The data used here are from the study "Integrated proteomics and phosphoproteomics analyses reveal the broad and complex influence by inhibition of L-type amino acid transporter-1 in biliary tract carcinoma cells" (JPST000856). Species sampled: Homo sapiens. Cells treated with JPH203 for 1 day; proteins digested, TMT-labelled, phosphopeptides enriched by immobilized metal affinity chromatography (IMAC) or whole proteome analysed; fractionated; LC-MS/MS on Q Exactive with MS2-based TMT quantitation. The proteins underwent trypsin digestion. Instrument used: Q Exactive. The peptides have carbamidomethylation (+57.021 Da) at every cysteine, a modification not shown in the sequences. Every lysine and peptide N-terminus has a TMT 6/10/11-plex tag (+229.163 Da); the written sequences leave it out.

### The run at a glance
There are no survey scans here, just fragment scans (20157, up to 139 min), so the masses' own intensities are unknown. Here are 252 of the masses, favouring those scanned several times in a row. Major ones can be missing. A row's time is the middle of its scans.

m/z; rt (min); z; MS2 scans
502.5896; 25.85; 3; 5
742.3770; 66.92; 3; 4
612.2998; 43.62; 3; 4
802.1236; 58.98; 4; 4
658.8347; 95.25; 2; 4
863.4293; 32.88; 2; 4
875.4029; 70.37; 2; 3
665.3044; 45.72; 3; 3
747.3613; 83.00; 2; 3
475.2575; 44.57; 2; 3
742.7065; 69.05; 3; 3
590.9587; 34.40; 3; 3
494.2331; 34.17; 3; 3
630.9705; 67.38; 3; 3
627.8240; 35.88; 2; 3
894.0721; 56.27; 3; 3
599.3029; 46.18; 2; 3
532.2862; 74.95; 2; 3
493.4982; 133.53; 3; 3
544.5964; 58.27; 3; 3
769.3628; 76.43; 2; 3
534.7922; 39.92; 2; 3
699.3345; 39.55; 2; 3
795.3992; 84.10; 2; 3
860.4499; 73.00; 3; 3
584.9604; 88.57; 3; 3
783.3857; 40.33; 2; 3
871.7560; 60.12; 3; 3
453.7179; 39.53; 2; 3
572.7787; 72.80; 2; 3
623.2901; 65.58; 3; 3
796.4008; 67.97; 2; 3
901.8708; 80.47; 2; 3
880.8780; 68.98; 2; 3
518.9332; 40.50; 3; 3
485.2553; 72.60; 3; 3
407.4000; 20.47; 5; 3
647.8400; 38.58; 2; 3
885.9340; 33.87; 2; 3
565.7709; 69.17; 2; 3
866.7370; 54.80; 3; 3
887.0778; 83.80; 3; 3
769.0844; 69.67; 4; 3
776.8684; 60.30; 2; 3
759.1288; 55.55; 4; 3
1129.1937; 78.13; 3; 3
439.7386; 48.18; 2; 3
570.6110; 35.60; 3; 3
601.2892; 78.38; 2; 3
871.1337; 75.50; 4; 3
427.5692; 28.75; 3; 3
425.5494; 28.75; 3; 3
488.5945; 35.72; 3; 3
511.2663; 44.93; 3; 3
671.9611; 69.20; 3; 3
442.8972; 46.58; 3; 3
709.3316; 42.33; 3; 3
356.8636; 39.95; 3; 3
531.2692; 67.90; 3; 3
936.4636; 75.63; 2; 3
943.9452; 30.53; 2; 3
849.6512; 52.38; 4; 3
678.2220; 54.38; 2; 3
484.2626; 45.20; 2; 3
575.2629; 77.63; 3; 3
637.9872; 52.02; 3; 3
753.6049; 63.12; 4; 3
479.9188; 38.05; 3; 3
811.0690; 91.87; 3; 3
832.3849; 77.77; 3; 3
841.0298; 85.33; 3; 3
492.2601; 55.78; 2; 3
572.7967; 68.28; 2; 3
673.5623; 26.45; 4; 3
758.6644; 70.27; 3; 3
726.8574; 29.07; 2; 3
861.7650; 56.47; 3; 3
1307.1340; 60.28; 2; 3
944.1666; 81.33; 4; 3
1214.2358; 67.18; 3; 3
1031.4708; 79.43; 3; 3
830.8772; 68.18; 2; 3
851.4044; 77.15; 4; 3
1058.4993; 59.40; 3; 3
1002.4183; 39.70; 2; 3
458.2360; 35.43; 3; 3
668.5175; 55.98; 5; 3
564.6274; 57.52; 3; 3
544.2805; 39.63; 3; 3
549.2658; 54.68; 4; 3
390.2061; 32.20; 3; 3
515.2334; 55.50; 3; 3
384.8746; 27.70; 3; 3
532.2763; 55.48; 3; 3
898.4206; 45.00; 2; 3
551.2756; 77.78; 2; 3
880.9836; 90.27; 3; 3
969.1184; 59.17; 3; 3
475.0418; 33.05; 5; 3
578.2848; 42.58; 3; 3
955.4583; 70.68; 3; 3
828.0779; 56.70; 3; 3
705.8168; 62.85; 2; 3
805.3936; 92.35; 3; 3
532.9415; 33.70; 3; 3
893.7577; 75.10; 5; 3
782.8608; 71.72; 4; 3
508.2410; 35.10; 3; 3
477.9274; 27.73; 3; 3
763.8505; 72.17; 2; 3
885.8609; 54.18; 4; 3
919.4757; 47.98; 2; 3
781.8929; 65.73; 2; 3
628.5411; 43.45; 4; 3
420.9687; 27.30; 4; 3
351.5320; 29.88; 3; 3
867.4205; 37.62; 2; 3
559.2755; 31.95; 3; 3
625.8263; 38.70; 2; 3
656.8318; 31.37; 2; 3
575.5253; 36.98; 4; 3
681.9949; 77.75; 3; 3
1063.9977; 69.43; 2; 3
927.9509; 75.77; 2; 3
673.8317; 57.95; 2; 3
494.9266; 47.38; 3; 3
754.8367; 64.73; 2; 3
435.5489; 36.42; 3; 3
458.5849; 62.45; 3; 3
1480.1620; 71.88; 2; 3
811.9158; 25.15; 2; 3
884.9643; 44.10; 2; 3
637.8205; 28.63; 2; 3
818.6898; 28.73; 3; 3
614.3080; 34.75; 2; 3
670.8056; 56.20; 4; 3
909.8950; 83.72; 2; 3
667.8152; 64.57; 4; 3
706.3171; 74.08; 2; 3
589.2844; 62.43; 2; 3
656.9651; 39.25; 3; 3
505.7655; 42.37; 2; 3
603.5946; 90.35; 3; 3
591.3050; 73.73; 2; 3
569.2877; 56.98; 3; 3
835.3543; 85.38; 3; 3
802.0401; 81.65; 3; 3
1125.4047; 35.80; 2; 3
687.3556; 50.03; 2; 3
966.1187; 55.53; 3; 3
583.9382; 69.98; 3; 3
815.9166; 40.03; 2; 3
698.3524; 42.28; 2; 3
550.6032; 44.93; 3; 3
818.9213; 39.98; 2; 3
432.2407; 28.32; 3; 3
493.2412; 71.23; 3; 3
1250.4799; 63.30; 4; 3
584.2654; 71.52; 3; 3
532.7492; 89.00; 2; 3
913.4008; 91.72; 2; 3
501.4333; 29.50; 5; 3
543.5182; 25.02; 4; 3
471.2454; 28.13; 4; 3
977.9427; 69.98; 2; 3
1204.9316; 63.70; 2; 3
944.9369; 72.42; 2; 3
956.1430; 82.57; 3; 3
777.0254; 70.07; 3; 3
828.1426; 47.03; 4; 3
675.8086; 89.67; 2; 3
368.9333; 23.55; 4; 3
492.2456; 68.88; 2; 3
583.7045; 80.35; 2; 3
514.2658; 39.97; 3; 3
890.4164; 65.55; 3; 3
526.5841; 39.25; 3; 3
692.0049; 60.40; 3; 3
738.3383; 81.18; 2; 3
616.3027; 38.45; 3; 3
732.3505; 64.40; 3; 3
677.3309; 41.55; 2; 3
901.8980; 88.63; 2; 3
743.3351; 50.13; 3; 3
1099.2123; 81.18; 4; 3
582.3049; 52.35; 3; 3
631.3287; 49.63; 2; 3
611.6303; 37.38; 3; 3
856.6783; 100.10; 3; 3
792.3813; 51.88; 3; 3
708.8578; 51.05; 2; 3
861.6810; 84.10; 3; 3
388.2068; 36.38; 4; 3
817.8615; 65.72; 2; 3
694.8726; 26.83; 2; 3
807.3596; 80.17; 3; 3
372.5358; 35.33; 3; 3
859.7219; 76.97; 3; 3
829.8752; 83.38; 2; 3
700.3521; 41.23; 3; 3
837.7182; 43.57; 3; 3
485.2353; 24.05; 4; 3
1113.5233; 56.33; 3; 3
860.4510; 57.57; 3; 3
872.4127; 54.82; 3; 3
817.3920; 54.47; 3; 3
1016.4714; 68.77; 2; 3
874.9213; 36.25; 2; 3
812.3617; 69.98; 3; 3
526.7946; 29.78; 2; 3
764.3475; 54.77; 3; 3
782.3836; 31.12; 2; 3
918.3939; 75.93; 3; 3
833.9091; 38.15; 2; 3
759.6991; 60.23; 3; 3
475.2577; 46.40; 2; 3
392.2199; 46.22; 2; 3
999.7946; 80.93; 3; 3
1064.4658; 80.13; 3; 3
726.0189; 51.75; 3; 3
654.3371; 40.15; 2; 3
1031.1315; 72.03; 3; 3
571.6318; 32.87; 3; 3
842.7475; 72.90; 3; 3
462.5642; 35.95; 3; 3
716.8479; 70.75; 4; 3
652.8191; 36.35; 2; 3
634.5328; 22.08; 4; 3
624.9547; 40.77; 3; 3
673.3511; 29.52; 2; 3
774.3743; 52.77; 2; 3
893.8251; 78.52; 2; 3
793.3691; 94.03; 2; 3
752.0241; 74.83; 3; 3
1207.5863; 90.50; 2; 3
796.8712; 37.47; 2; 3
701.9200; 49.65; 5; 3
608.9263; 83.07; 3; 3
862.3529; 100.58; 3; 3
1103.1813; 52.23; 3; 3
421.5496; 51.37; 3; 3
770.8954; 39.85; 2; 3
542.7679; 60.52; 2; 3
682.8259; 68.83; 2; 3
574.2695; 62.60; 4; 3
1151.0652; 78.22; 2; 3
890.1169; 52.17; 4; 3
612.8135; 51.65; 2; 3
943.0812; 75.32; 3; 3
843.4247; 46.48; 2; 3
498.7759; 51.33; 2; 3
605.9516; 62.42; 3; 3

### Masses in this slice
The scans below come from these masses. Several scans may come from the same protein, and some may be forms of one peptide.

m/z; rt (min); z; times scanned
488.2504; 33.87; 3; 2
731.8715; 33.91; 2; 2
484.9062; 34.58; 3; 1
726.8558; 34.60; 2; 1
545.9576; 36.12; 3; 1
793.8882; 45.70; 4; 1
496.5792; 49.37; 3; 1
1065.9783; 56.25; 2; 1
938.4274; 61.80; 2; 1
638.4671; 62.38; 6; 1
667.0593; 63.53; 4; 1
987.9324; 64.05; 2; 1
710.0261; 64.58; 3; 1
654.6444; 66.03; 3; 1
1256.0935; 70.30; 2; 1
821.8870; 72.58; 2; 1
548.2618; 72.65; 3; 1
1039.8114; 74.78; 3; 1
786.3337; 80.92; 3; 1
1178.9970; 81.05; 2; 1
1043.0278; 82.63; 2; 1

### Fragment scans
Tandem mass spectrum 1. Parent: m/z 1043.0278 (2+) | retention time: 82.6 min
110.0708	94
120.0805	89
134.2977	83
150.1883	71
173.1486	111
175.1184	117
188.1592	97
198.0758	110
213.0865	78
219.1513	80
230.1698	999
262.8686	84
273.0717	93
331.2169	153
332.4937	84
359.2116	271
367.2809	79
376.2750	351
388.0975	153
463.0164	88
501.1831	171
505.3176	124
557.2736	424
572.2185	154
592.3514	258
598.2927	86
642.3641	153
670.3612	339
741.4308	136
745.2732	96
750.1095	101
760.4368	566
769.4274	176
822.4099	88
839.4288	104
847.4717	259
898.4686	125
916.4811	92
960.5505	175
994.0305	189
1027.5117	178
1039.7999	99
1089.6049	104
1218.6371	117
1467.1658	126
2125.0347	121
Matched peaks: 376.2750 is y1+ +K, 505.3176 is y2+ +E, 592.3514 is y3+ +S, 760.4368 is y5+ +PA, 847.4717 is y6+ +S, 960.5505 is y7+ +L, 1089.6049 is y8+ +E, 1218.6371 is y9+ +E, 359.2116 is b1+ +E, 557.2736 is b3-H3PO4+, 670.3612 is b4-H3PO4+, 769.4274 is b5-H3PO4+, 898.4686 is b6-H3PO4+, 1027.5117 is b7-H3PO4+, 331.2169 is a1+, 994.0305 is precursor-H3PO4++, 230.1698 is cleaved tag
Peptide: EES[Phospho]LVEELSPASEK (99%)

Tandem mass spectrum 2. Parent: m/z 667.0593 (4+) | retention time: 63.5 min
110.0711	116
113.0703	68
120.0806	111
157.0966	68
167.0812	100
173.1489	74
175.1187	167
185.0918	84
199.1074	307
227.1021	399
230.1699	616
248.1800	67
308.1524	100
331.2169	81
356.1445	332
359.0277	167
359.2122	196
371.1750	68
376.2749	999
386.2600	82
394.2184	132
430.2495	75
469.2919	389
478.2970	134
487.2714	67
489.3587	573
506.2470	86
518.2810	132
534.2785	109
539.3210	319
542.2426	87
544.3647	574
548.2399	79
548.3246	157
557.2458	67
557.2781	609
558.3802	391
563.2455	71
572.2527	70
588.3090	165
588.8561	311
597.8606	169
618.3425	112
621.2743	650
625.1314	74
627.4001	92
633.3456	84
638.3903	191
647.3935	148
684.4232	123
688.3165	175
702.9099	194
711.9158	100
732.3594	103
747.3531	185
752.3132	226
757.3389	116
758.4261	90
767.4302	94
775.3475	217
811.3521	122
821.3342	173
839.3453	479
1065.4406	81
Matched peaks: 376.2749 is y1+ +K, 544.3647 is y3+ +PA, 518.2810 is y7++, 359.2122 is b1+ +E, 506.2470 is b2+ +M[Oxidation], 621.2743 is b3+ +D, 752.3132 is b4+ +M, 839.3453 is b5+ +S, 1065.4406 is b7+ +PE, 684.4232 is y5-H3PO4+, 469.2919 is y7-H3PO4++, 588.3090 is y9-H3PO4++, 557.2781 is b3-CH4SO+, 688.3165 is b4-CH4SO+, 775.3475 is b5-CH4SO+, 821.3342 is b5-H2O+, 331.2169 is a1+, 811.3521 is a5+, 356.1445 is internal PEE, 230.1699 is cleaved tag
Peptide: EM[Oxidation]DMSPEEVVAS[Phospho]PRAS[Phospho]PAK (65%); EM[Oxidation]DMS[Phospho]PEEVVASPRAS[Phospho]PAK (30%)

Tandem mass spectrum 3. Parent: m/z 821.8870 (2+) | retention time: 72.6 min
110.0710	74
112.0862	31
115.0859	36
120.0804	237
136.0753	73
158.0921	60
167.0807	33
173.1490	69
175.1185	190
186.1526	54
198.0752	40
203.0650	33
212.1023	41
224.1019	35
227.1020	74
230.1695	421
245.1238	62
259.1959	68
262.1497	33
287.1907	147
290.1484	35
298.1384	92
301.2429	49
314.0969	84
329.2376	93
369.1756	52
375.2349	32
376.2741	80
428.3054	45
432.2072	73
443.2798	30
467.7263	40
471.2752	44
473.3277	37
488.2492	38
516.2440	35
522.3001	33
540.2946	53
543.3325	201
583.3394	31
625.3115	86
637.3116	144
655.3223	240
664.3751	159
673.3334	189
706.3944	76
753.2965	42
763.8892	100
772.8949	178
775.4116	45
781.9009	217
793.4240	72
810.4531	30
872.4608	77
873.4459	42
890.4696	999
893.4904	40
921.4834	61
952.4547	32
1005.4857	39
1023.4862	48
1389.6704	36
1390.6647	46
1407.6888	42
Matched peaks: 175.1185 is y1+ +R, 262.1497 is y2+ +S, 375.2349 is y3+ +L, 522.3001 is y4+ +F, 664.3751 is y6+ +AA, 793.4240 is y7+ +E, 890.4696 is y8+ +P, 287.1907 is b1+ +G, 471.2752 is b3+ +PS, 753.2965 is b5+ +S[Phospho]D, 158.0921 is y1-NH3+, 245.1238 is y2-NH3+, 775.4116 is y7-H2O+, 872.4608 is y8-H2O+, 873.4459 is y8-NH3+, 540.2946 is b4-H3PO4+, 655.3223 is b5-H3PO4+, 952.4547 is b8-H3PO4+, 1023.4862 is b9-H3PO4+, 259.1959 is a1+, 443.2798 is a3+, 772.8949 is precursor-H3PO4++, 227.1020 is internal PE, 290.1484 is internal AAF, 298.1384 is internal PEA, 369.1756 is internal PEAA, 516.2440 is internal PEAAF, 112.0862 is imm. R-NH3, 120.0804 is imm. F, 230.1695 is cleaved tag
Peptide: GPSS[Phospho]DPEAAFLSR (98%)

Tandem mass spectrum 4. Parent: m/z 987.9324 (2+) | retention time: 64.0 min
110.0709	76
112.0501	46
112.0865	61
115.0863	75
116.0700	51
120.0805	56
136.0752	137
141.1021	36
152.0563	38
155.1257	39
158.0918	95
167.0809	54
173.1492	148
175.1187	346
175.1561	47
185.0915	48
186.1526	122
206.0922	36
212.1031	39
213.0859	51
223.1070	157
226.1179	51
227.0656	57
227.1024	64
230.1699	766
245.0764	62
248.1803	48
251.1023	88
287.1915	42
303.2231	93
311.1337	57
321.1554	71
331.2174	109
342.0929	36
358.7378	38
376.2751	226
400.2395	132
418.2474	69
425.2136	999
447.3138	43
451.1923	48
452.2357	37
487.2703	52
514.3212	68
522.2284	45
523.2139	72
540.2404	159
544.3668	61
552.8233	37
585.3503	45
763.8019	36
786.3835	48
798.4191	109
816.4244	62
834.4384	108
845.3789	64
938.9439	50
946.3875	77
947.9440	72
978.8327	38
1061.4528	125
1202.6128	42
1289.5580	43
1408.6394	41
Matched peaks: 175.1187 is y1+ +R, 425.2136 is y3+ +SY, 540.2404 is y4+ +N[Deamidated], 845.3789 is y7+ +GTF, 331.2174 is b1+ +T, 418.2474 is b2+ +S, 834.4384 is b6+, 158.0918 is y1-NH3+, 321.1554 is y2-NH3+, 522.2284 is y4-H2O+, 523.2139 is y4-NH3+, 400.2395 is b2-H2O+, 487.2703 is b3-H2O+, 816.4244 is b6-H2O+, 303.2231 is a1+, 938.9439 is precursor-H3PO4++, 223.1070 is internal SY-CO, 251.1023 is internal SY, 112.0865 is imm. R-NH3, 120.0805 is imm. F, 136.0752 is imm. Y, 230.1699 is cleaved tag
Peptide: TSSTLDS[Phospho]EGTFN[Deamidated]SYR (65%)

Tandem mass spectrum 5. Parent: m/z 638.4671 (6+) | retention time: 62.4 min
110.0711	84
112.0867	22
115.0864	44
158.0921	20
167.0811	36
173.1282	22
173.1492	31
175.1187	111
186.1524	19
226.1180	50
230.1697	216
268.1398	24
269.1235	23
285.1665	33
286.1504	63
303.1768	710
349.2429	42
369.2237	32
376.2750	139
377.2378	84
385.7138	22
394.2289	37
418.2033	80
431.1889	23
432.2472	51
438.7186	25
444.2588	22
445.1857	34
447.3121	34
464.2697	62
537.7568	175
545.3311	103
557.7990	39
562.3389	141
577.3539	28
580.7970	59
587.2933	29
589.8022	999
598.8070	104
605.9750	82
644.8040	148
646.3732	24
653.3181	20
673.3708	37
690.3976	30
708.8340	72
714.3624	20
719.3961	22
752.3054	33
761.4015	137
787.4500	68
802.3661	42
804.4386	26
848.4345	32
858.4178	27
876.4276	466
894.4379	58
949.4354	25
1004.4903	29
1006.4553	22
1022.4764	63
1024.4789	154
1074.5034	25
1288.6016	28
Matched peaks: 376.2750 is y1+ +K, 562.3389 is y3+ +GE, 690.3976 is y4+ +Q, 787.4500 is y5+ +P, 394.2289 is y5++, 1074.5034 is b7+, 537.7568 is b7++, 587.2933 is b8++ +V, 1288.6016 is b9+ +D, 644.8040 is b9++, 708.8340 is b10++ +Q, 673.3708 is y4-NH3+, 385.7138 is y5-NH3++, 714.3624 is b4-NH3+, 112.0867 is imm. R-NH3, 230.1697 is cleaved tag
Peptide: REESPMDVDQPSPSAQDTQSIASDGT[Phospho]PQGEK (30%); REESPMDVDQPS[Phospho]PSAQDTQSIASDGTPQGEK (20%); REESPMDVDQPSPSAQDTQSIAS[Phospho]DGTPQGEK (15%); REESPMDVDQPSPSAQDTQS[Phospho]IASDGTPQGEK (10%)

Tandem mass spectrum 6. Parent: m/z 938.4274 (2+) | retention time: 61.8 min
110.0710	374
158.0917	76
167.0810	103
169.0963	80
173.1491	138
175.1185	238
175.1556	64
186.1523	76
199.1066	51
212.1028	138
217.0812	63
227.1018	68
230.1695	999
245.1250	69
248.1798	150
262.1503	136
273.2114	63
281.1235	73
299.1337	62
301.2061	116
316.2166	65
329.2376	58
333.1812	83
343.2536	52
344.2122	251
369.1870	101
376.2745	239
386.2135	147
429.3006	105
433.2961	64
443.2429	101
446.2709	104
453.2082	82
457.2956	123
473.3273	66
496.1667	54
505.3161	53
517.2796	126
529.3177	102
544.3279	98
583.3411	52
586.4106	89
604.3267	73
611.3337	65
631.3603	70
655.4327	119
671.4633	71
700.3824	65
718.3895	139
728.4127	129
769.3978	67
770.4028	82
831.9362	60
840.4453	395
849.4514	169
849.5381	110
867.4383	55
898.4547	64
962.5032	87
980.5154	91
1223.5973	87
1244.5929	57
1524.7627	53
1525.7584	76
Matched peaks: 175.1185 is y1+ +R, 386.2135 is y4+ +PGG, 344.2122 is b1+ +N, 457.2956 is b2+ +I, 544.3279 is b3+ +S, 631.3603 is b4+ +S, 158.0917 is y1-NH3+, 369.1870 is y4-NH3+, 980.5154 is y10-H3PO4+, 700.3824 is b5-H3PO4+, 316.2166 is a1+, 429.3006 is a2+, 230.1695 is cleaved tag
Peptide: NISSS[Phospho]PS[Phospho]VESLPGGR (45%); NISSS[Phospho]PSVES[Phospho]LPGGR (35%); NISSSPS[Phospho]VES[Phospho]LPGGR (15%)

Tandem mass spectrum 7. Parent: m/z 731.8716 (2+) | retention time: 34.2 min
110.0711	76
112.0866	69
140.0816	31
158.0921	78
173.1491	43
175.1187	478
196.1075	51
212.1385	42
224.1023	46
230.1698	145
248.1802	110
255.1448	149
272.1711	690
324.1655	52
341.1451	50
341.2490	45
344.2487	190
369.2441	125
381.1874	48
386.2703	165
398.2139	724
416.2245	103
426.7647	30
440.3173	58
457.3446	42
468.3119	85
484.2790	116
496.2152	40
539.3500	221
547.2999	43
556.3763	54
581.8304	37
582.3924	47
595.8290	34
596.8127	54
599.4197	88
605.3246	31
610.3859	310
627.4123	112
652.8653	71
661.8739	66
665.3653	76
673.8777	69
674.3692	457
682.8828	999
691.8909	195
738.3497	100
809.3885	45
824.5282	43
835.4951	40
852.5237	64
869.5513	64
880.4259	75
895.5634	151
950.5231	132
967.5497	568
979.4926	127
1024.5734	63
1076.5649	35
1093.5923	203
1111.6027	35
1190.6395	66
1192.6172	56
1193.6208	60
Matched peaks: 175.1187 is y1+ +R, 272.1711 is y2+ +P, 386.2703 is b1+ +R, 556.3763 is b3+ +VA, 627.4123 is b4+ +A, 852.5237 is b6+ +PQ, 426.7647 is b6++, 967.5497 is b7+ +D, 484.2790 is b7++, 1024.5734 is b8+ +G, 158.0921 is y1-NH3+, 255.1448 is y2-NH3+, 398.2139 is y4-H3PO4+, 738.3497 is y7-H3PO4+, 809.3885 is y8-H3PO4+, 880.4259 is y9-H3PO4+, 979.4926 is y10-H3PO4+, 468.3119 is b2-NH3+, 539.3500 is b3-NH3+, 610.3859 is b4-NH3+, 835.4951 is b6-NH3+, 950.5231 is b7-NH3+, 1093.5923 is b9-H3PO4+, 547.2999 is b9-H3PO4++, 1190.6395 is b10-H3PO4+, 595.8290 is b10-H3PO4++, 457.3446 is a2+, 599.4197 is a4+, 824.5282 is a6+, 682.8828 is precursor-H3PO4++, 341.1451 is internal PQD, 112.0866 is imm. R-NH3, 230.1698 is cleaved tag
Peptide: RVAAPQDGS[Phospho]PR (99%)

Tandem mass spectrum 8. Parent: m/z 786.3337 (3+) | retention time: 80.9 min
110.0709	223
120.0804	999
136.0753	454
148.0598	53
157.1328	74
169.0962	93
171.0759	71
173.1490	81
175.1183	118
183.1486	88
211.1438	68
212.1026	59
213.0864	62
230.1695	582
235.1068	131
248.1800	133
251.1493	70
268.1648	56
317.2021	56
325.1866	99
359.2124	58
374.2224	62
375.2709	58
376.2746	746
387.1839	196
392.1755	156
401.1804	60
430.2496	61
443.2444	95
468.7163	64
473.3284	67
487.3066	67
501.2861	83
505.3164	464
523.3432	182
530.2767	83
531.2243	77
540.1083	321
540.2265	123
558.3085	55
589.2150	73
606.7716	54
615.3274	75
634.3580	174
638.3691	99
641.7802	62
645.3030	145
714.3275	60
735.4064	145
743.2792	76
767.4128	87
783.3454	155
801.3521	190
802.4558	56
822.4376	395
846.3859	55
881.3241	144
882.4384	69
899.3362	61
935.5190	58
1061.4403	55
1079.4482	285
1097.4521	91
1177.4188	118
Matched peaks: 376.2746 is y1+ +K, 505.3164 is y2+ +E, 634.3580 is y3+ +E, 735.4064 is y4+ +T, 822.4376 is y5+ +S, 935.5190 is y6+ +L, 317.2021 is b1+ +S, 374.2224 is b2+ +G, 743.2792 is b5+ +S[Phospho]SD, 487.3066 is y2-H2O+, 443.2444 is b3-H3PO4+, 530.2767 is b4-H3PO4+, 645.3030 is b5-H3PO4+, 899.3362 is b7-H3PO4+, 1177.4188 is b9-H3PO4+, 120.0804 is imm. F, 136.0753 is imm. Y, 230.1695 is cleaved tag
Peptide: SGS[Phospho]SDS[Phospho]SYDFLSTEEK (35%); SGS[Phospho]SDSS[Phospho]YDFLSTEEK (25%); SGSS[Phospho]DS[Phospho]SYDFLSTEEK (15%); SGSS[Phospho]DSS[Phospho]YDFLSTEEK (10%)

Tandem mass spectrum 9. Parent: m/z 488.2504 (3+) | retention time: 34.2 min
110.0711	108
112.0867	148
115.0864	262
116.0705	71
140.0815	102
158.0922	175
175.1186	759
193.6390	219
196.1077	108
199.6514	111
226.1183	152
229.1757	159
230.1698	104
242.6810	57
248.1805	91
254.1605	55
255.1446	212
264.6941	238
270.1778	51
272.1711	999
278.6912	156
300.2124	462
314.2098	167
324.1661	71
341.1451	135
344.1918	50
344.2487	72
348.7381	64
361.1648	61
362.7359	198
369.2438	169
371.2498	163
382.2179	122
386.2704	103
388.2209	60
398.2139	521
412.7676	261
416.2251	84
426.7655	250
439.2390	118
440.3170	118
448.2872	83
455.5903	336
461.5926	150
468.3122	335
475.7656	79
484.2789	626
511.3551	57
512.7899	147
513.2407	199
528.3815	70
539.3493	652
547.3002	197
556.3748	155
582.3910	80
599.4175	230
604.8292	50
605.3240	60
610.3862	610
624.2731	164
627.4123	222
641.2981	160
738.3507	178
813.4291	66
The same neutral mass as scan 7, in a different charge state and at about the same time. Shared peaks include that scan's b1+, b3+, b4+, b6++, b7++, y1+ and y2+.
Matched peaks: 175.1186 is y1+ +R, 272.1711 is y2+ +P, 386.2704 is b1+ +R, 193.6390 is b1++, 556.3748 is b3+ +VA, 278.6912 is b3++, 627.4123 is b4+ +A, 314.2098 is b4++, 362.7359 is b5++ +P, 426.7655 is b6++ +Q, 484.2789 is b7++ +D, 512.7899 is b8++ +G, 158.0922 is y1-NH3+, 254.1605 is y2-H2O+, 255.1446 is y2-NH3+, 398.2139 is y4-H3PO4+, 513.2407 is y5-H3PO4+, 641.2981 is y6-H3PO4+, 738.3507 is y7-H3PO4+, 468.3122 is b2-NH3+, 539.3493 is b3-NH3+, 270.1778 is b3-NH3++, 610.3862 is b4-NH3+, 475.7656 is b7-NH3++, 547.3002 is b9-H3PO4++, 528.3815 is a3+, 599.4175 is a4+, 455.5903 is precursor-H3PO4+++, 226.1183 is internal PQ, 341.1451 is internal PQD, 112.0867 is imm. R-NH3, 230.1698 is cleaved tag
Peptide: RVAAPQDGS[Phospho]PR (99%)

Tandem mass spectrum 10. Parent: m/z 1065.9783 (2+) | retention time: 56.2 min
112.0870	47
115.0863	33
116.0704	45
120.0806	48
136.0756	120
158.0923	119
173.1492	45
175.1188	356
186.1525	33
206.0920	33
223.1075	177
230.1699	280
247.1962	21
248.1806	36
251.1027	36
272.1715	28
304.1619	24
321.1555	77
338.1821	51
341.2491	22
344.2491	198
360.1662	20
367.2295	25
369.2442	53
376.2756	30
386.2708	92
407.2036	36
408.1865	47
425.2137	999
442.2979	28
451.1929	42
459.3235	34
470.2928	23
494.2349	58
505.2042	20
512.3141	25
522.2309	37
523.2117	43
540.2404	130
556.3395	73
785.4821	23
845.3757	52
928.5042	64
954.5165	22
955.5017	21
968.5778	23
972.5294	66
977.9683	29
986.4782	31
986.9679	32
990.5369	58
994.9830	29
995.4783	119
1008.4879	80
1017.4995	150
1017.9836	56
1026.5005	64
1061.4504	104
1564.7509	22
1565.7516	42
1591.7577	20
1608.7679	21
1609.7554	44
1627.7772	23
Matched peaks: 175.1188 is y1+ +R, 338.1821 is y2+ +Y, 425.2137 is y3+ +S, 540.2404 is y4+ +N[Deamidated], 845.3757 is y7+ +GTF, 386.2708 is b1+ +R, 990.5369 is b7+, 158.0923 is y1-NH3+, 321.1555 is y2-NH3+, 407.2036 is y3-H2O+, 408.1865 is y3-NH3+, 522.2309 is y4-H2O+, 523.2117 is y4-NH3+, 470.2928 is b2-NH3+, 556.3395 is b3-H2O+, 972.5294 is b7-H2O+, 1608.7679 is b13-H3PO4+, 459.3235 is a2+, 223.1075 is internal SY-CO, 251.1027 is internal SY, 112.0870 is imm. R-NH3, 120.0806 is imm. F, 136.0756 is imm. Y, 230.1699 is cleaved tag
Peptide: RTSSTLDS[Phospho]EGTFN[Deamidated]SYR (80%)

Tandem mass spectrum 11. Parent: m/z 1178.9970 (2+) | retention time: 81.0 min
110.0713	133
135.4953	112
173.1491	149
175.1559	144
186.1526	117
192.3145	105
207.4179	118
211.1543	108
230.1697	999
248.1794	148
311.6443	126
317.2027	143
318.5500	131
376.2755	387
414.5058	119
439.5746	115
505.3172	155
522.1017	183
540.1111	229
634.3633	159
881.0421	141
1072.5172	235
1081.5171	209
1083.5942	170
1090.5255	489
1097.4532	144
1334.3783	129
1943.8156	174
Matched peaks: 376.2755 is y1+ +K, 505.3172 is y2+ +E, 634.3633 is y3+ +E, 317.2027 is b1+ +S, 1097.4532 is b9-H3PO4+, 230.1697 is cleaved tag
Peptide: SGSS[Phospho]DSSYDFLST[Phospho]EEK (20%); SGSS[Phospho]DSSYDFLS[Phospho]TEEK (15%); SGS[Phospho]SDSSYDFLST[Phospho]EEK (10%); SGS[Phospho]SDSSYDFLS[Phospho]TEEK (10%)

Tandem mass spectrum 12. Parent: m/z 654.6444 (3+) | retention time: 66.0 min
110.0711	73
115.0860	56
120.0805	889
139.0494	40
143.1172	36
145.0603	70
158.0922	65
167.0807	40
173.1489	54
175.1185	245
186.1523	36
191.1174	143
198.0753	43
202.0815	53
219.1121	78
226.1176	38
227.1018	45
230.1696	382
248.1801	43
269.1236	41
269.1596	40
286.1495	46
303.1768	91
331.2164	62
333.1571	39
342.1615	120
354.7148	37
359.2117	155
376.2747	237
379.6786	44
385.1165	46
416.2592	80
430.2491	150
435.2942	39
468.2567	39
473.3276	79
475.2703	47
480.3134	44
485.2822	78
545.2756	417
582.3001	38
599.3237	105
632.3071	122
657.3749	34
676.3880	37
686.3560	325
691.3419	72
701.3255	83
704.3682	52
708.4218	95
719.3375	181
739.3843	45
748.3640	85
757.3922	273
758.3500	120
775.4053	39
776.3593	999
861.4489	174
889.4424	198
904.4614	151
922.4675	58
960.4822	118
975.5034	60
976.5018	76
Matched peaks: 175.1185 is y1+ +R, 303.1768 is y2+ +Q, 416.2592 is y3+ +L, 359.2117 is b1+ +E, 430.2491 is b2+ +A, 545.2756 is b3+ +D, 632.3071 is b4+ +S, 719.3375 is b5+ +S, 776.3593 is b6+ +G, 889.4424 is b7+ +L, 960.4822 is b8+ +A, 158.0922 is y1-NH3+, 286.1495 is y2-NH3+, 485.2822 is y4-H3PO4+, 599.3237 is y5-H3PO4+, 686.3560 is y6-H3PO4+, 757.3922 is y7-H3PO4+, 904.4614 is y8-H3PO4+, 975.5034 is y9-H3PO4+, 701.3255 is b5-H2O+, 758.3500 is b6-H2O+, 331.2164 is a1+, 691.3419 is a5+, 748.3640 is a6+, 861.4489 is a7+, 145.0603 is internal SG, 191.1174 is internal AF-CO, 202.0815 is internal SN, 219.1121 is internal AF, 120.0805 is imm. F, 230.1696 is cleaved tag
Peptide: EADSSGLAFASNS[Phospho]LQR (95%)

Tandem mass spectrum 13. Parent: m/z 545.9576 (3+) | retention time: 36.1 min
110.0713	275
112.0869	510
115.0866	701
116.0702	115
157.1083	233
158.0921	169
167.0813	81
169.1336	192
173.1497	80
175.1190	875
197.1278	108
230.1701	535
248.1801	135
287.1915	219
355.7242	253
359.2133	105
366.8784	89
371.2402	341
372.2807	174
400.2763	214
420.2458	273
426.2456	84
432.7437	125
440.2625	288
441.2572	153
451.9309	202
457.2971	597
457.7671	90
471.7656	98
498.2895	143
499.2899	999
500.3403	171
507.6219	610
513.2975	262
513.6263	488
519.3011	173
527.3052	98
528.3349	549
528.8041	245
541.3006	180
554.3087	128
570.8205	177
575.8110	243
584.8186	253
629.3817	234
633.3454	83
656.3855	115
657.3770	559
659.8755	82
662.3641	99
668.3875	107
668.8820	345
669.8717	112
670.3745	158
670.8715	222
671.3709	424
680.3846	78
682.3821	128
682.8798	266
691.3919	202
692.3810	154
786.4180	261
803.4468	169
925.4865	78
Matched peaks: 175.1190 is y1+ +R, 371.2402 is y3+ +PV, 287.1915 is b1+ +G, 400.2763 is b2+ +L, 457.2971 is b3+ +G, 528.3349 is b4+ +A, 657.3770 is b5+ +E, 786.4180 is b6+ +E, 471.7656 is b7++ +R, 157.1083 is y1-H2O+, 158.0921 is y1-NH3+, 440.2625 is y4-H3PO4+, 441.2572 is y7-H3PO4++, 925.4865 is b7-NH3+, 541.3006 is b8-NH3++, 682.3821 is b11-H3PO4++, 372.2807 is a2+, 500.3403 is a4+, 629.3817 is a5+, 513.2975 is precursor-H3PO4+++, 112.0869 is imm. R-NH3, 230.1701 is cleaved tag
Peptide: GLGAEERRS[Phospho]PVR (99%)

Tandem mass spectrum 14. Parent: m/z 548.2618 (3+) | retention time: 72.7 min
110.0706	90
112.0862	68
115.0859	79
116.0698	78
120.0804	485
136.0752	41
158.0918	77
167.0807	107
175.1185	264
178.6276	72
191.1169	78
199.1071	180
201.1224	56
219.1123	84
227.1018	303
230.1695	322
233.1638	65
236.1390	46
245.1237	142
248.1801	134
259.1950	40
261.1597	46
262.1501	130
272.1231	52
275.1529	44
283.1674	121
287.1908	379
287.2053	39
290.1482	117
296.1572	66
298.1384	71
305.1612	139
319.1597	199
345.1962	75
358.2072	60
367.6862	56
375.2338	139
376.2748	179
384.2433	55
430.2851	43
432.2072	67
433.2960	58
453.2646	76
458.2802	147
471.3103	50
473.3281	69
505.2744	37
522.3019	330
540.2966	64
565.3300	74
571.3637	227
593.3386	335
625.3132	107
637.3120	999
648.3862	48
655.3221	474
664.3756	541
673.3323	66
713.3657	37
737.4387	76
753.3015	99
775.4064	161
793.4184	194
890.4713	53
Same neutral mass as scan 3, at another charge and at about the same time. The peaks in common include that scan's b5+, y1+, y2+, y3+, y4+, y6+, y7+ and y8+.
Matched peaks: 175.1185 is y1+ +R, 262.1501 is y2+ +S, 375.2338 is y3+ +L, 522.3019 is y4+ +F, 593.3386 is y5+ +A, 664.3756 is y6+ +A, 793.4184 is y7+ +E, 890.4713 is y8+ +P, 287.1908 is b1+ +G, 384.2433 is b2+ +P, 753.3015 is b5+ +SS[Phospho]D, 158.0918 is y1-NH3+, 245.1237 is y2-NH3+, 358.2072 is y3-NH3+, 505.2744 is y4-NH3+, 775.4064 is y7-H2O+, 453.2646 is b3-H2O+, 540.2966 is b4-H3PO4+, 655.3221 is b5-H3PO4+, 259.1950 is a1+, 191.1169 is internal AF-CO, 199.1071 is internal PE-CO, 201.1224 is internal LS, 219.1123 is internal AF, 227.1018 is internal PE, 233.1638 is internal FL-CO, 261.1597 is internal FL, 272.1231 is internal EAA, 290.1482 is internal AAF, 298.1384 is internal PEA, 112.0862 is imm. R-NH3, 120.0804 is imm. F, 230.1695 is cleaved tag
Peptide: GPSS[Phospho]DPEAAFLSR (55%); GPS[Phospho]SDPEAAFLSR (45%)

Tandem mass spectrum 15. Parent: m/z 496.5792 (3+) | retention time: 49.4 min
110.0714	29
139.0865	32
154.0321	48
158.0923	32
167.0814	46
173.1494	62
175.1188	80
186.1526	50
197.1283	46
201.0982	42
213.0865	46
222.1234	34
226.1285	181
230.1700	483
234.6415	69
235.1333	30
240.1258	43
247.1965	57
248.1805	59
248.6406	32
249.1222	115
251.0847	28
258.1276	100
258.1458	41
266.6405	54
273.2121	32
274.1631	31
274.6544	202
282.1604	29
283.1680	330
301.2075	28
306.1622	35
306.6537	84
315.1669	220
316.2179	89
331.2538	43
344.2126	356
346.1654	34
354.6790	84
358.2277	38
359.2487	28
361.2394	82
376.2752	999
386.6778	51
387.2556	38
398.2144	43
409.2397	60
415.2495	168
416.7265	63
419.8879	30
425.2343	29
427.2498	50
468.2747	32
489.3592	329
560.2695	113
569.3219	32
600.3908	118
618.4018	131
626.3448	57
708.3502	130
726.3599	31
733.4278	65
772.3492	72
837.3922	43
Matched peaks: 376.2752 is y1+ +K, 489.3592 is y2+ +I, 618.4018 is y3+ +E, 733.4278 is y4+ +D, 344.2126 is b1+ +N, 359.2487 is y1-NH3+, 600.3908 is y3-H2O+, 427.2498 is b2-CH4SO+, 560.2695 is b3-H3PO4+, 772.3492 is b5-H3PO4+, 316.2179 is a1+, 230.1700 is cleaved tag
Peptide: NM[Oxidation]S[Phospho]PDEIK (99%)

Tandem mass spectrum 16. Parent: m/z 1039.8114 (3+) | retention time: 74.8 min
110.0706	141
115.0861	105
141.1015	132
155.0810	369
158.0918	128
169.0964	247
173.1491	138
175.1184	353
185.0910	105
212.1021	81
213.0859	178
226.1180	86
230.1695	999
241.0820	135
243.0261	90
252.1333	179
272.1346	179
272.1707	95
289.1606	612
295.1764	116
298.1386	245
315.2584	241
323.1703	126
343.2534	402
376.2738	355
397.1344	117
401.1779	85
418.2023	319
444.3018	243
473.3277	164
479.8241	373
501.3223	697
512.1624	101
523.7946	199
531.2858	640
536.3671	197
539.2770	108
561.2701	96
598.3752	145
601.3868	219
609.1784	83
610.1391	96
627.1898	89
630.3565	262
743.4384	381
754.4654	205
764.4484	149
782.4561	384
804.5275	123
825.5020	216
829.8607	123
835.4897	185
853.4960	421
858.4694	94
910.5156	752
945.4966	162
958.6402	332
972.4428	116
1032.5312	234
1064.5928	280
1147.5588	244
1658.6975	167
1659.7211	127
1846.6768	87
Matched peaks: 175.1184 is y1+ +R, 289.1606 is y2+ +N, 418.2023 is y3+ +E, 531.2858 is y4+ +I, 630.3565 is y5+ +V, 743.4384 is y6+ +L, 858.4694 is y7+ +D, 945.4966 is y8+ +S, 1032.5312 is y9+ +S, 1147.5588 is y10+ +D, 343.2534 is b1+ +L, 444.3018 is b2+ +T, 501.3223 is b3+ +G, 598.3752 is b4+ +P, 782.4561 is b6+ +PS, 853.4960 is b7+ +A, 910.5156 is b8+ +G, 1064.5928 is b10+ +PG, 158.0918 is y1-NH3+, 272.1346 is y2-NH3+, 401.1779 is y3-NH3+, 1658.6975 is y15-H3PO4+, 829.8607 is y15-H3PO4++, 764.4484 is b6-H2O+, 835.4897 is b7-H2O+, 315.2584 is a1+, 473.3277 is a3+, 754.4654 is a6+, 825.5020 is a7+, 141.1015 is internal PA-CO, 155.0810 is internal GP, 169.0964 is internal PA, 185.0910 is internal PS, 212.1021 is internal GPG, 213.0859 is internal PD, 226.1180 is internal AGP, 252.1333 is internal GPP, 298.1386 is internal PAE, 323.1703 is internal PGPA, 610.1391 is internal PDS[Phospho]DD, 230.1695 is cleaved tag
Peptide: LTGPPSAGPGPAEPDS[Phospho]DDDSSDLVIENR (99%)

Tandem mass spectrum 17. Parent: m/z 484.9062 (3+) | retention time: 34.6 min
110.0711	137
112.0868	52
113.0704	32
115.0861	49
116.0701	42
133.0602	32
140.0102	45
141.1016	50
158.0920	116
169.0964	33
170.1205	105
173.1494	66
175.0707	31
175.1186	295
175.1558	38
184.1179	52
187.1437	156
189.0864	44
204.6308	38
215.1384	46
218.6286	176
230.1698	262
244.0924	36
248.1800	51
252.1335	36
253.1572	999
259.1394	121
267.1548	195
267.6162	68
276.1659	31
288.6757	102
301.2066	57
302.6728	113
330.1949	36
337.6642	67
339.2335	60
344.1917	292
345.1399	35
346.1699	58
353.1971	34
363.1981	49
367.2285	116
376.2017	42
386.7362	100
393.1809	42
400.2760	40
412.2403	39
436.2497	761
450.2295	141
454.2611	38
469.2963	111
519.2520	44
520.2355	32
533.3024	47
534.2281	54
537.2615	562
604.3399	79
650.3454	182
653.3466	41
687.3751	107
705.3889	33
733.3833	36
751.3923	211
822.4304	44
Matched peaks: 175.1186 is y1+ +R, 276.1659 is y2+ +T, 363.1981 is y3+ +S, 450.2295 is y4+ +S, 537.2615 is y5+ +S, 650.3454 is y6+ +I, 751.3923 is y7+ +T, 376.2017 is y7++, 822.4304 is y8+ +A, 367.2285 is b1+ +H, 184.1179 is b1++, 534.2281 is b2+ +S[Phospho], 267.6162 is b2++, 158.0920 is y1-NH3+, 259.1394 is y2-NH3+, 346.1699 is y3-NH3+, 519.2520 is y5-H2O+, 520.2355 is y5-NH3+, 733.3833 is y7-H2O+, 436.2497 is b2-H3PO4+, 218.6286 is b2-H3PO4++, 533.3024 is b3-H3PO4+, 267.1548 is b3-H3PO4++, 604.3399 is b4-H3PO4+, 302.6728 is b4-H3PO4++, 705.3889 is b5-H3PO4+, 353.1971 is b5-H3PO4++, 393.1809 is b5-H2O++, 339.2335 is a1+, 141.1016 is internal PA-CO, 169.0964 is internal PA, 175.0707 is internal SS, 187.1437 is internal TI-CO, 189.0864 is internal ST, 215.1384 is internal TI, 110.0711 is imm. H, 112.0868 is imm. R-NH3, 230.1698 is cleaved tag
Peptide: HS[Phospho]PATISSSTR (99%)

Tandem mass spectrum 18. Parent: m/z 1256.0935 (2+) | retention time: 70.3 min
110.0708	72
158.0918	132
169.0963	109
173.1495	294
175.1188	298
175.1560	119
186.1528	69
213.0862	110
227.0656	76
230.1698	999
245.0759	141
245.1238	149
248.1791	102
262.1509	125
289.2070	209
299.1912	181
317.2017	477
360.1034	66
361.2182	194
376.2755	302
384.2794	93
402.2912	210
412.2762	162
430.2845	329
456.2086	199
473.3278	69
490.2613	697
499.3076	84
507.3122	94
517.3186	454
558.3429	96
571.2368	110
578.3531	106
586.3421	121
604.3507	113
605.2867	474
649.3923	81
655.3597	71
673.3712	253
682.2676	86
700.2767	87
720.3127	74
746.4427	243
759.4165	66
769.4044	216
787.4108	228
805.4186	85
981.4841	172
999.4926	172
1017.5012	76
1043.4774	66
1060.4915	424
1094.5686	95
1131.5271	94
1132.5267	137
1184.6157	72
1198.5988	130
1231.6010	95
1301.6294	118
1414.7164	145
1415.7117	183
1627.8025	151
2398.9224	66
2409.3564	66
Matched peaks: 175.1188 is y1+ +R, 262.1509 is y2+ +S, 361.2182 is y3+ +V, 490.2613 is y4+ +E, 605.2867 is y5+ +D, 720.3127 is y6+ +D, 1060.4915 is y10+, 1131.5271 is y11+ +A, 1301.6294 is y13+ +AV, 1414.7164 is y14+ +L, 317.2017 is b1+ +S, 430.2845 is b2+ +I, 517.3186 is b3+ +S, 604.3507 is b4+ +S, 158.0918 is y1-NH3+, 245.1238 is y2-NH3+, 412.2762 is b2-H2O+, 499.3076 is b3-H2O+, 586.3421 is b4-H2O+, 673.3712 is b5-H3PO4+, 787.4108 is b6-H3PO4+, 999.4926 is b8-H3PO4+, 289.2070 is a1+, 402.2912 is a2+, 169.0963 is internal AP, 213.0862 is internal PD, 227.0656 is internal DE-H2O, 245.0759 is internal DE, 360.1034 is internal DDE, 456.2086 is internal PGSVD, 571.2368 is internal PGSVDD, 230.1698 is cleaved tag, 1415.7117 is y14+ isotope
Peptide: SISSS[Phospho]NPDLAVAPGSVDDEVSR (95%)

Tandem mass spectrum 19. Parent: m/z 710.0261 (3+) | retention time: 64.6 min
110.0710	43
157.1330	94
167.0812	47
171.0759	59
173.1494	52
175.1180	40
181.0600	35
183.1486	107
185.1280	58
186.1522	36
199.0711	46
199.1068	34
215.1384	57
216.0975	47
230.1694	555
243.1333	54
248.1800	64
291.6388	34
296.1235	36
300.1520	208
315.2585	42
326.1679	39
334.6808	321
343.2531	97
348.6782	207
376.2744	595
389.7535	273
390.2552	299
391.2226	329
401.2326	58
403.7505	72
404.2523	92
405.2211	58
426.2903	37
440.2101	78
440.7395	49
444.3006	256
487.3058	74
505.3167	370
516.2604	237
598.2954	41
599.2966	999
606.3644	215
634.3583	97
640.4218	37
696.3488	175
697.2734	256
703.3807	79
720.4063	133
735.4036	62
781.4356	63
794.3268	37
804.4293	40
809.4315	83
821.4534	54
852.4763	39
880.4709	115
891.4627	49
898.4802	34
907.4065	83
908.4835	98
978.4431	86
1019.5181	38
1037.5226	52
Matched peaks: 376.2744 is y1+ +K, 505.3167 is y2+ +E, 606.3644 is y3+ +T, 720.4063 is y4+ +N, 821.4534 is y5+ +T, 908.4835 is y6+ +S, 1037.5226 is y7+ +E, 401.2326 is b2+ +GN, 516.2604 is b3+ +D, 697.2734 is b4+ +T[Phospho], 794.3268 is b5+ +P, 907.4065 is b6+ +L, 978.4431 is b7+ +A, 487.3058 is y2-H2O+, 703.3807 is y4-NH3+, 804.4293 is y5-NH3+, 891.4627 is y6-NH3+, 1019.5181 is y7-H2O+, 599.2966 is b4-H3PO4+, 696.3488 is b5-H3PO4+, 809.4315 is b6-H3PO4+, 880.4709 is b7-H3PO4+, 157.1330 is internal LA-CO, 185.1280 is internal LA, 215.1384 is internal LE-CO, 216.0975 is internal TN, 243.1333 is internal LE, 230.1694 is cleaved tag
Peptide: GNDT[Phospho]PLALESTNTEK (99%)

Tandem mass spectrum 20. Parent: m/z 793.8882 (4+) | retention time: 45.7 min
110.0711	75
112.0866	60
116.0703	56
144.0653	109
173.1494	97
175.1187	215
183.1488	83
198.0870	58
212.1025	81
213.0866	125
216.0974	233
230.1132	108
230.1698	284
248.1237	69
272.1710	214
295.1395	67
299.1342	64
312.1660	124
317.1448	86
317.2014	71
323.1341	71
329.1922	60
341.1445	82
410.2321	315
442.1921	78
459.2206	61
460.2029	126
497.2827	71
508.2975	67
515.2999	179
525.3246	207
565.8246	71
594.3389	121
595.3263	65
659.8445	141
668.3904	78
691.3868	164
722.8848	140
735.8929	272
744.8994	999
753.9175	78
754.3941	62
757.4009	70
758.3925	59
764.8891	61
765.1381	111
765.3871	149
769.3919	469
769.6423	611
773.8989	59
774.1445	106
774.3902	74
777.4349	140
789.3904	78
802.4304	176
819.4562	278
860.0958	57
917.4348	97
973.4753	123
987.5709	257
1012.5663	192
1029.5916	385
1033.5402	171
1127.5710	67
Matched peaks: 175.1187 is y1+ +R, 329.1922 is y3+ +PG, 497.2827 is y5+ +PA, 594.3389 is y6+ +P, 691.3868 is y7+ +P, 1033.5402 is y11+, 595.3263 is y12++ +R, 659.8445 is y13++ +E, 774.3902 is y19+++, 317.2014 is b1+ +S, 312.1660 is y3-NH3+, 769.3919 is precursor-H3PO4++++, 789.3904 is precursor-H2O++++, 112.0866 is imm. R-NH3, 230.1698 is cleaved tag, 769.6423 is precursor-H3PO4++++ isotope
Peptide: SPS[Phospho]RDKEEEEEERPGTSPPPAPGR (75%); S[Phospho]PSRDKEEEEEERPGTSPPPAPGR (15%)

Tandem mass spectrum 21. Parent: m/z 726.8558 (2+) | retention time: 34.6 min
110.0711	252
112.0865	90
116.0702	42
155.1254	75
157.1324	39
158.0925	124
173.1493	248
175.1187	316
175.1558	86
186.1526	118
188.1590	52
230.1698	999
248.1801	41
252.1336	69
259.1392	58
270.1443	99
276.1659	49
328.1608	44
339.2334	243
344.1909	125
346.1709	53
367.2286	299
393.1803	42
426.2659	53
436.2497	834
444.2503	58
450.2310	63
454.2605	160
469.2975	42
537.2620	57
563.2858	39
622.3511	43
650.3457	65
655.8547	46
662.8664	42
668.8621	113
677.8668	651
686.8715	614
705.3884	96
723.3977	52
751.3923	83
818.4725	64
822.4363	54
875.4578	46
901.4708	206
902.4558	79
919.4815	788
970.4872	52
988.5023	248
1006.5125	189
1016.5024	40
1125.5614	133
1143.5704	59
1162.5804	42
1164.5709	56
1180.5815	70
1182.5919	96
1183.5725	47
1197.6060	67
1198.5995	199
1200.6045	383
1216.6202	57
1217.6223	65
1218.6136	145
The same neutral mass as scan 17, at another charge and at about the same time. Recurring here: scan 17's b1+, y1+, y2+, y4+, y5+, y6+, y7+ and y8+.
Matched peaks: 175.1187 is y1+ +R, 276.1659 is y2+ +T, 450.2310 is y4+ +SS, 537.2620 is y5+ +S, 650.3457 is y6+ +I, 751.3923 is y7+ +T, 822.4363 is y8+ +A, 919.4815 is y9+ +P, 367.2286 is b1+ +H, 158.0925 is y1-NH3+, 259.1392 is y2-NH3+, 346.1709 is y3-NH3+, 901.4708 is y9-H2O+, 902.4558 is y9-NH3+, 988.5023 is y10-H3PO4+, 436.2497 is b2-H3PO4+, 705.3884 is b5-H3PO4+, 393.1803 is b5-H2O++, 818.4725 is b6-H3PO4+, 339.2334 is a1+, 677.8668 is precursor-H3PO4++, 252.1336 is internal PAT-H2O, 270.1443 is internal PAT, 110.0711 is imm. H, 112.0865 is imm. R-NH3, 230.1698 is cleaved tag
Peptide: HS[Phospho]PATISSSTR (98%)

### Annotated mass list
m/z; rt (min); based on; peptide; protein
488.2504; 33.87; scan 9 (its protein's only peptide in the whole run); RVAAPQDGS[Phospho]PR; SRA1 (rests on one peptide)
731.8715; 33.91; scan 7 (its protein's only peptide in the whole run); RVAAPQDGS[Phospho]PR; SRA1 (rests on one peptide)
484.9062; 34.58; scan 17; HS[Phospho]PATISSSTR; TBX3
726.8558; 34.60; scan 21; HS[Phospho]PATISSSTR; TBX3
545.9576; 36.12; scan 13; GLGAEERRS[Phospho]PVR; TBX3
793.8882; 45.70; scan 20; SPS[Phospho]RDKEEEEEERPGTSPPPAPGR (site uncertain); CRYBG3
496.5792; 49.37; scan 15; NM[Oxidation]S[Phospho]PDEIK; SAP30BP
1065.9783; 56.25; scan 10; RTSSTLDS[Phospho]EGTFN[Deamidated]SYR (uncertain); TBC1D5, if the peptide is right
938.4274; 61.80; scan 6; NISSS[Phospho]PS[Phospho]VESLPGGR (site uncertain); TBC1D5
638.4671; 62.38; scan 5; REESPMDVDQPSPSAQDTQSIASDGT[Phospho]PQGEK (only a guess); HUWE1, if the peptide is right
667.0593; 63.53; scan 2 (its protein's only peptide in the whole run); EM[Oxidation]DMSPEEVVAS[Phospho]PRAS[Phospho]PAK (site uncertain); TRIM32 (rests on one peptide)
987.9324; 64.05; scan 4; TSSTLDS[Phospho]EGTFN[Deamidated]SYR (uncertain); TBC1D5, if the peptide is right
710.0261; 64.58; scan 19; GNDT[Phospho]PLALESTNTEK; HUWE1
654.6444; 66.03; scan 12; EADSSGLAFASNS[Phospho]LQR; PARD6A
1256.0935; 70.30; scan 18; SISSS[Phospho]NPDLAVAPGSVDDEVSR; DOCK6
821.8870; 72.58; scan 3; GPSS[Phospho]DPEAAFLSR; WNK1
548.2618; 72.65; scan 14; GPSS[Phospho]DPEAAFLSR (site uncertain); WNK1
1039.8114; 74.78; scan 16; LTGPPSAGPGPAEPDS[Phospho]DDDSSDLVIENR; PARD6A
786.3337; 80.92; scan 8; SGS[Phospho]SDS[Phospho]SYDFLSTEEK (site uncertain); SARG
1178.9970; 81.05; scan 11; SGSS[Phospho]DSSYDFLST[Phospho]EEK (only a guess); SARG, if the peptide is right
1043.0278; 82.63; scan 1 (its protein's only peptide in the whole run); EES[Phospho]LVEELSPASEK; BCL2L13 (rests on one peptide)

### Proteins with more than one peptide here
- Scans 12 and 16: 2 peptides of Partitioning defective 6 homolog alpha (PARD6A, Q9NPB6). These scans cover residues 97-112 and 263-290 of its 346 residues.
- Scans 13, 17 and 21: 2 peptides of T-box transcription factor TBX3 (TBX3, O15119). These scans cover residues 437-459 of its 743 residues.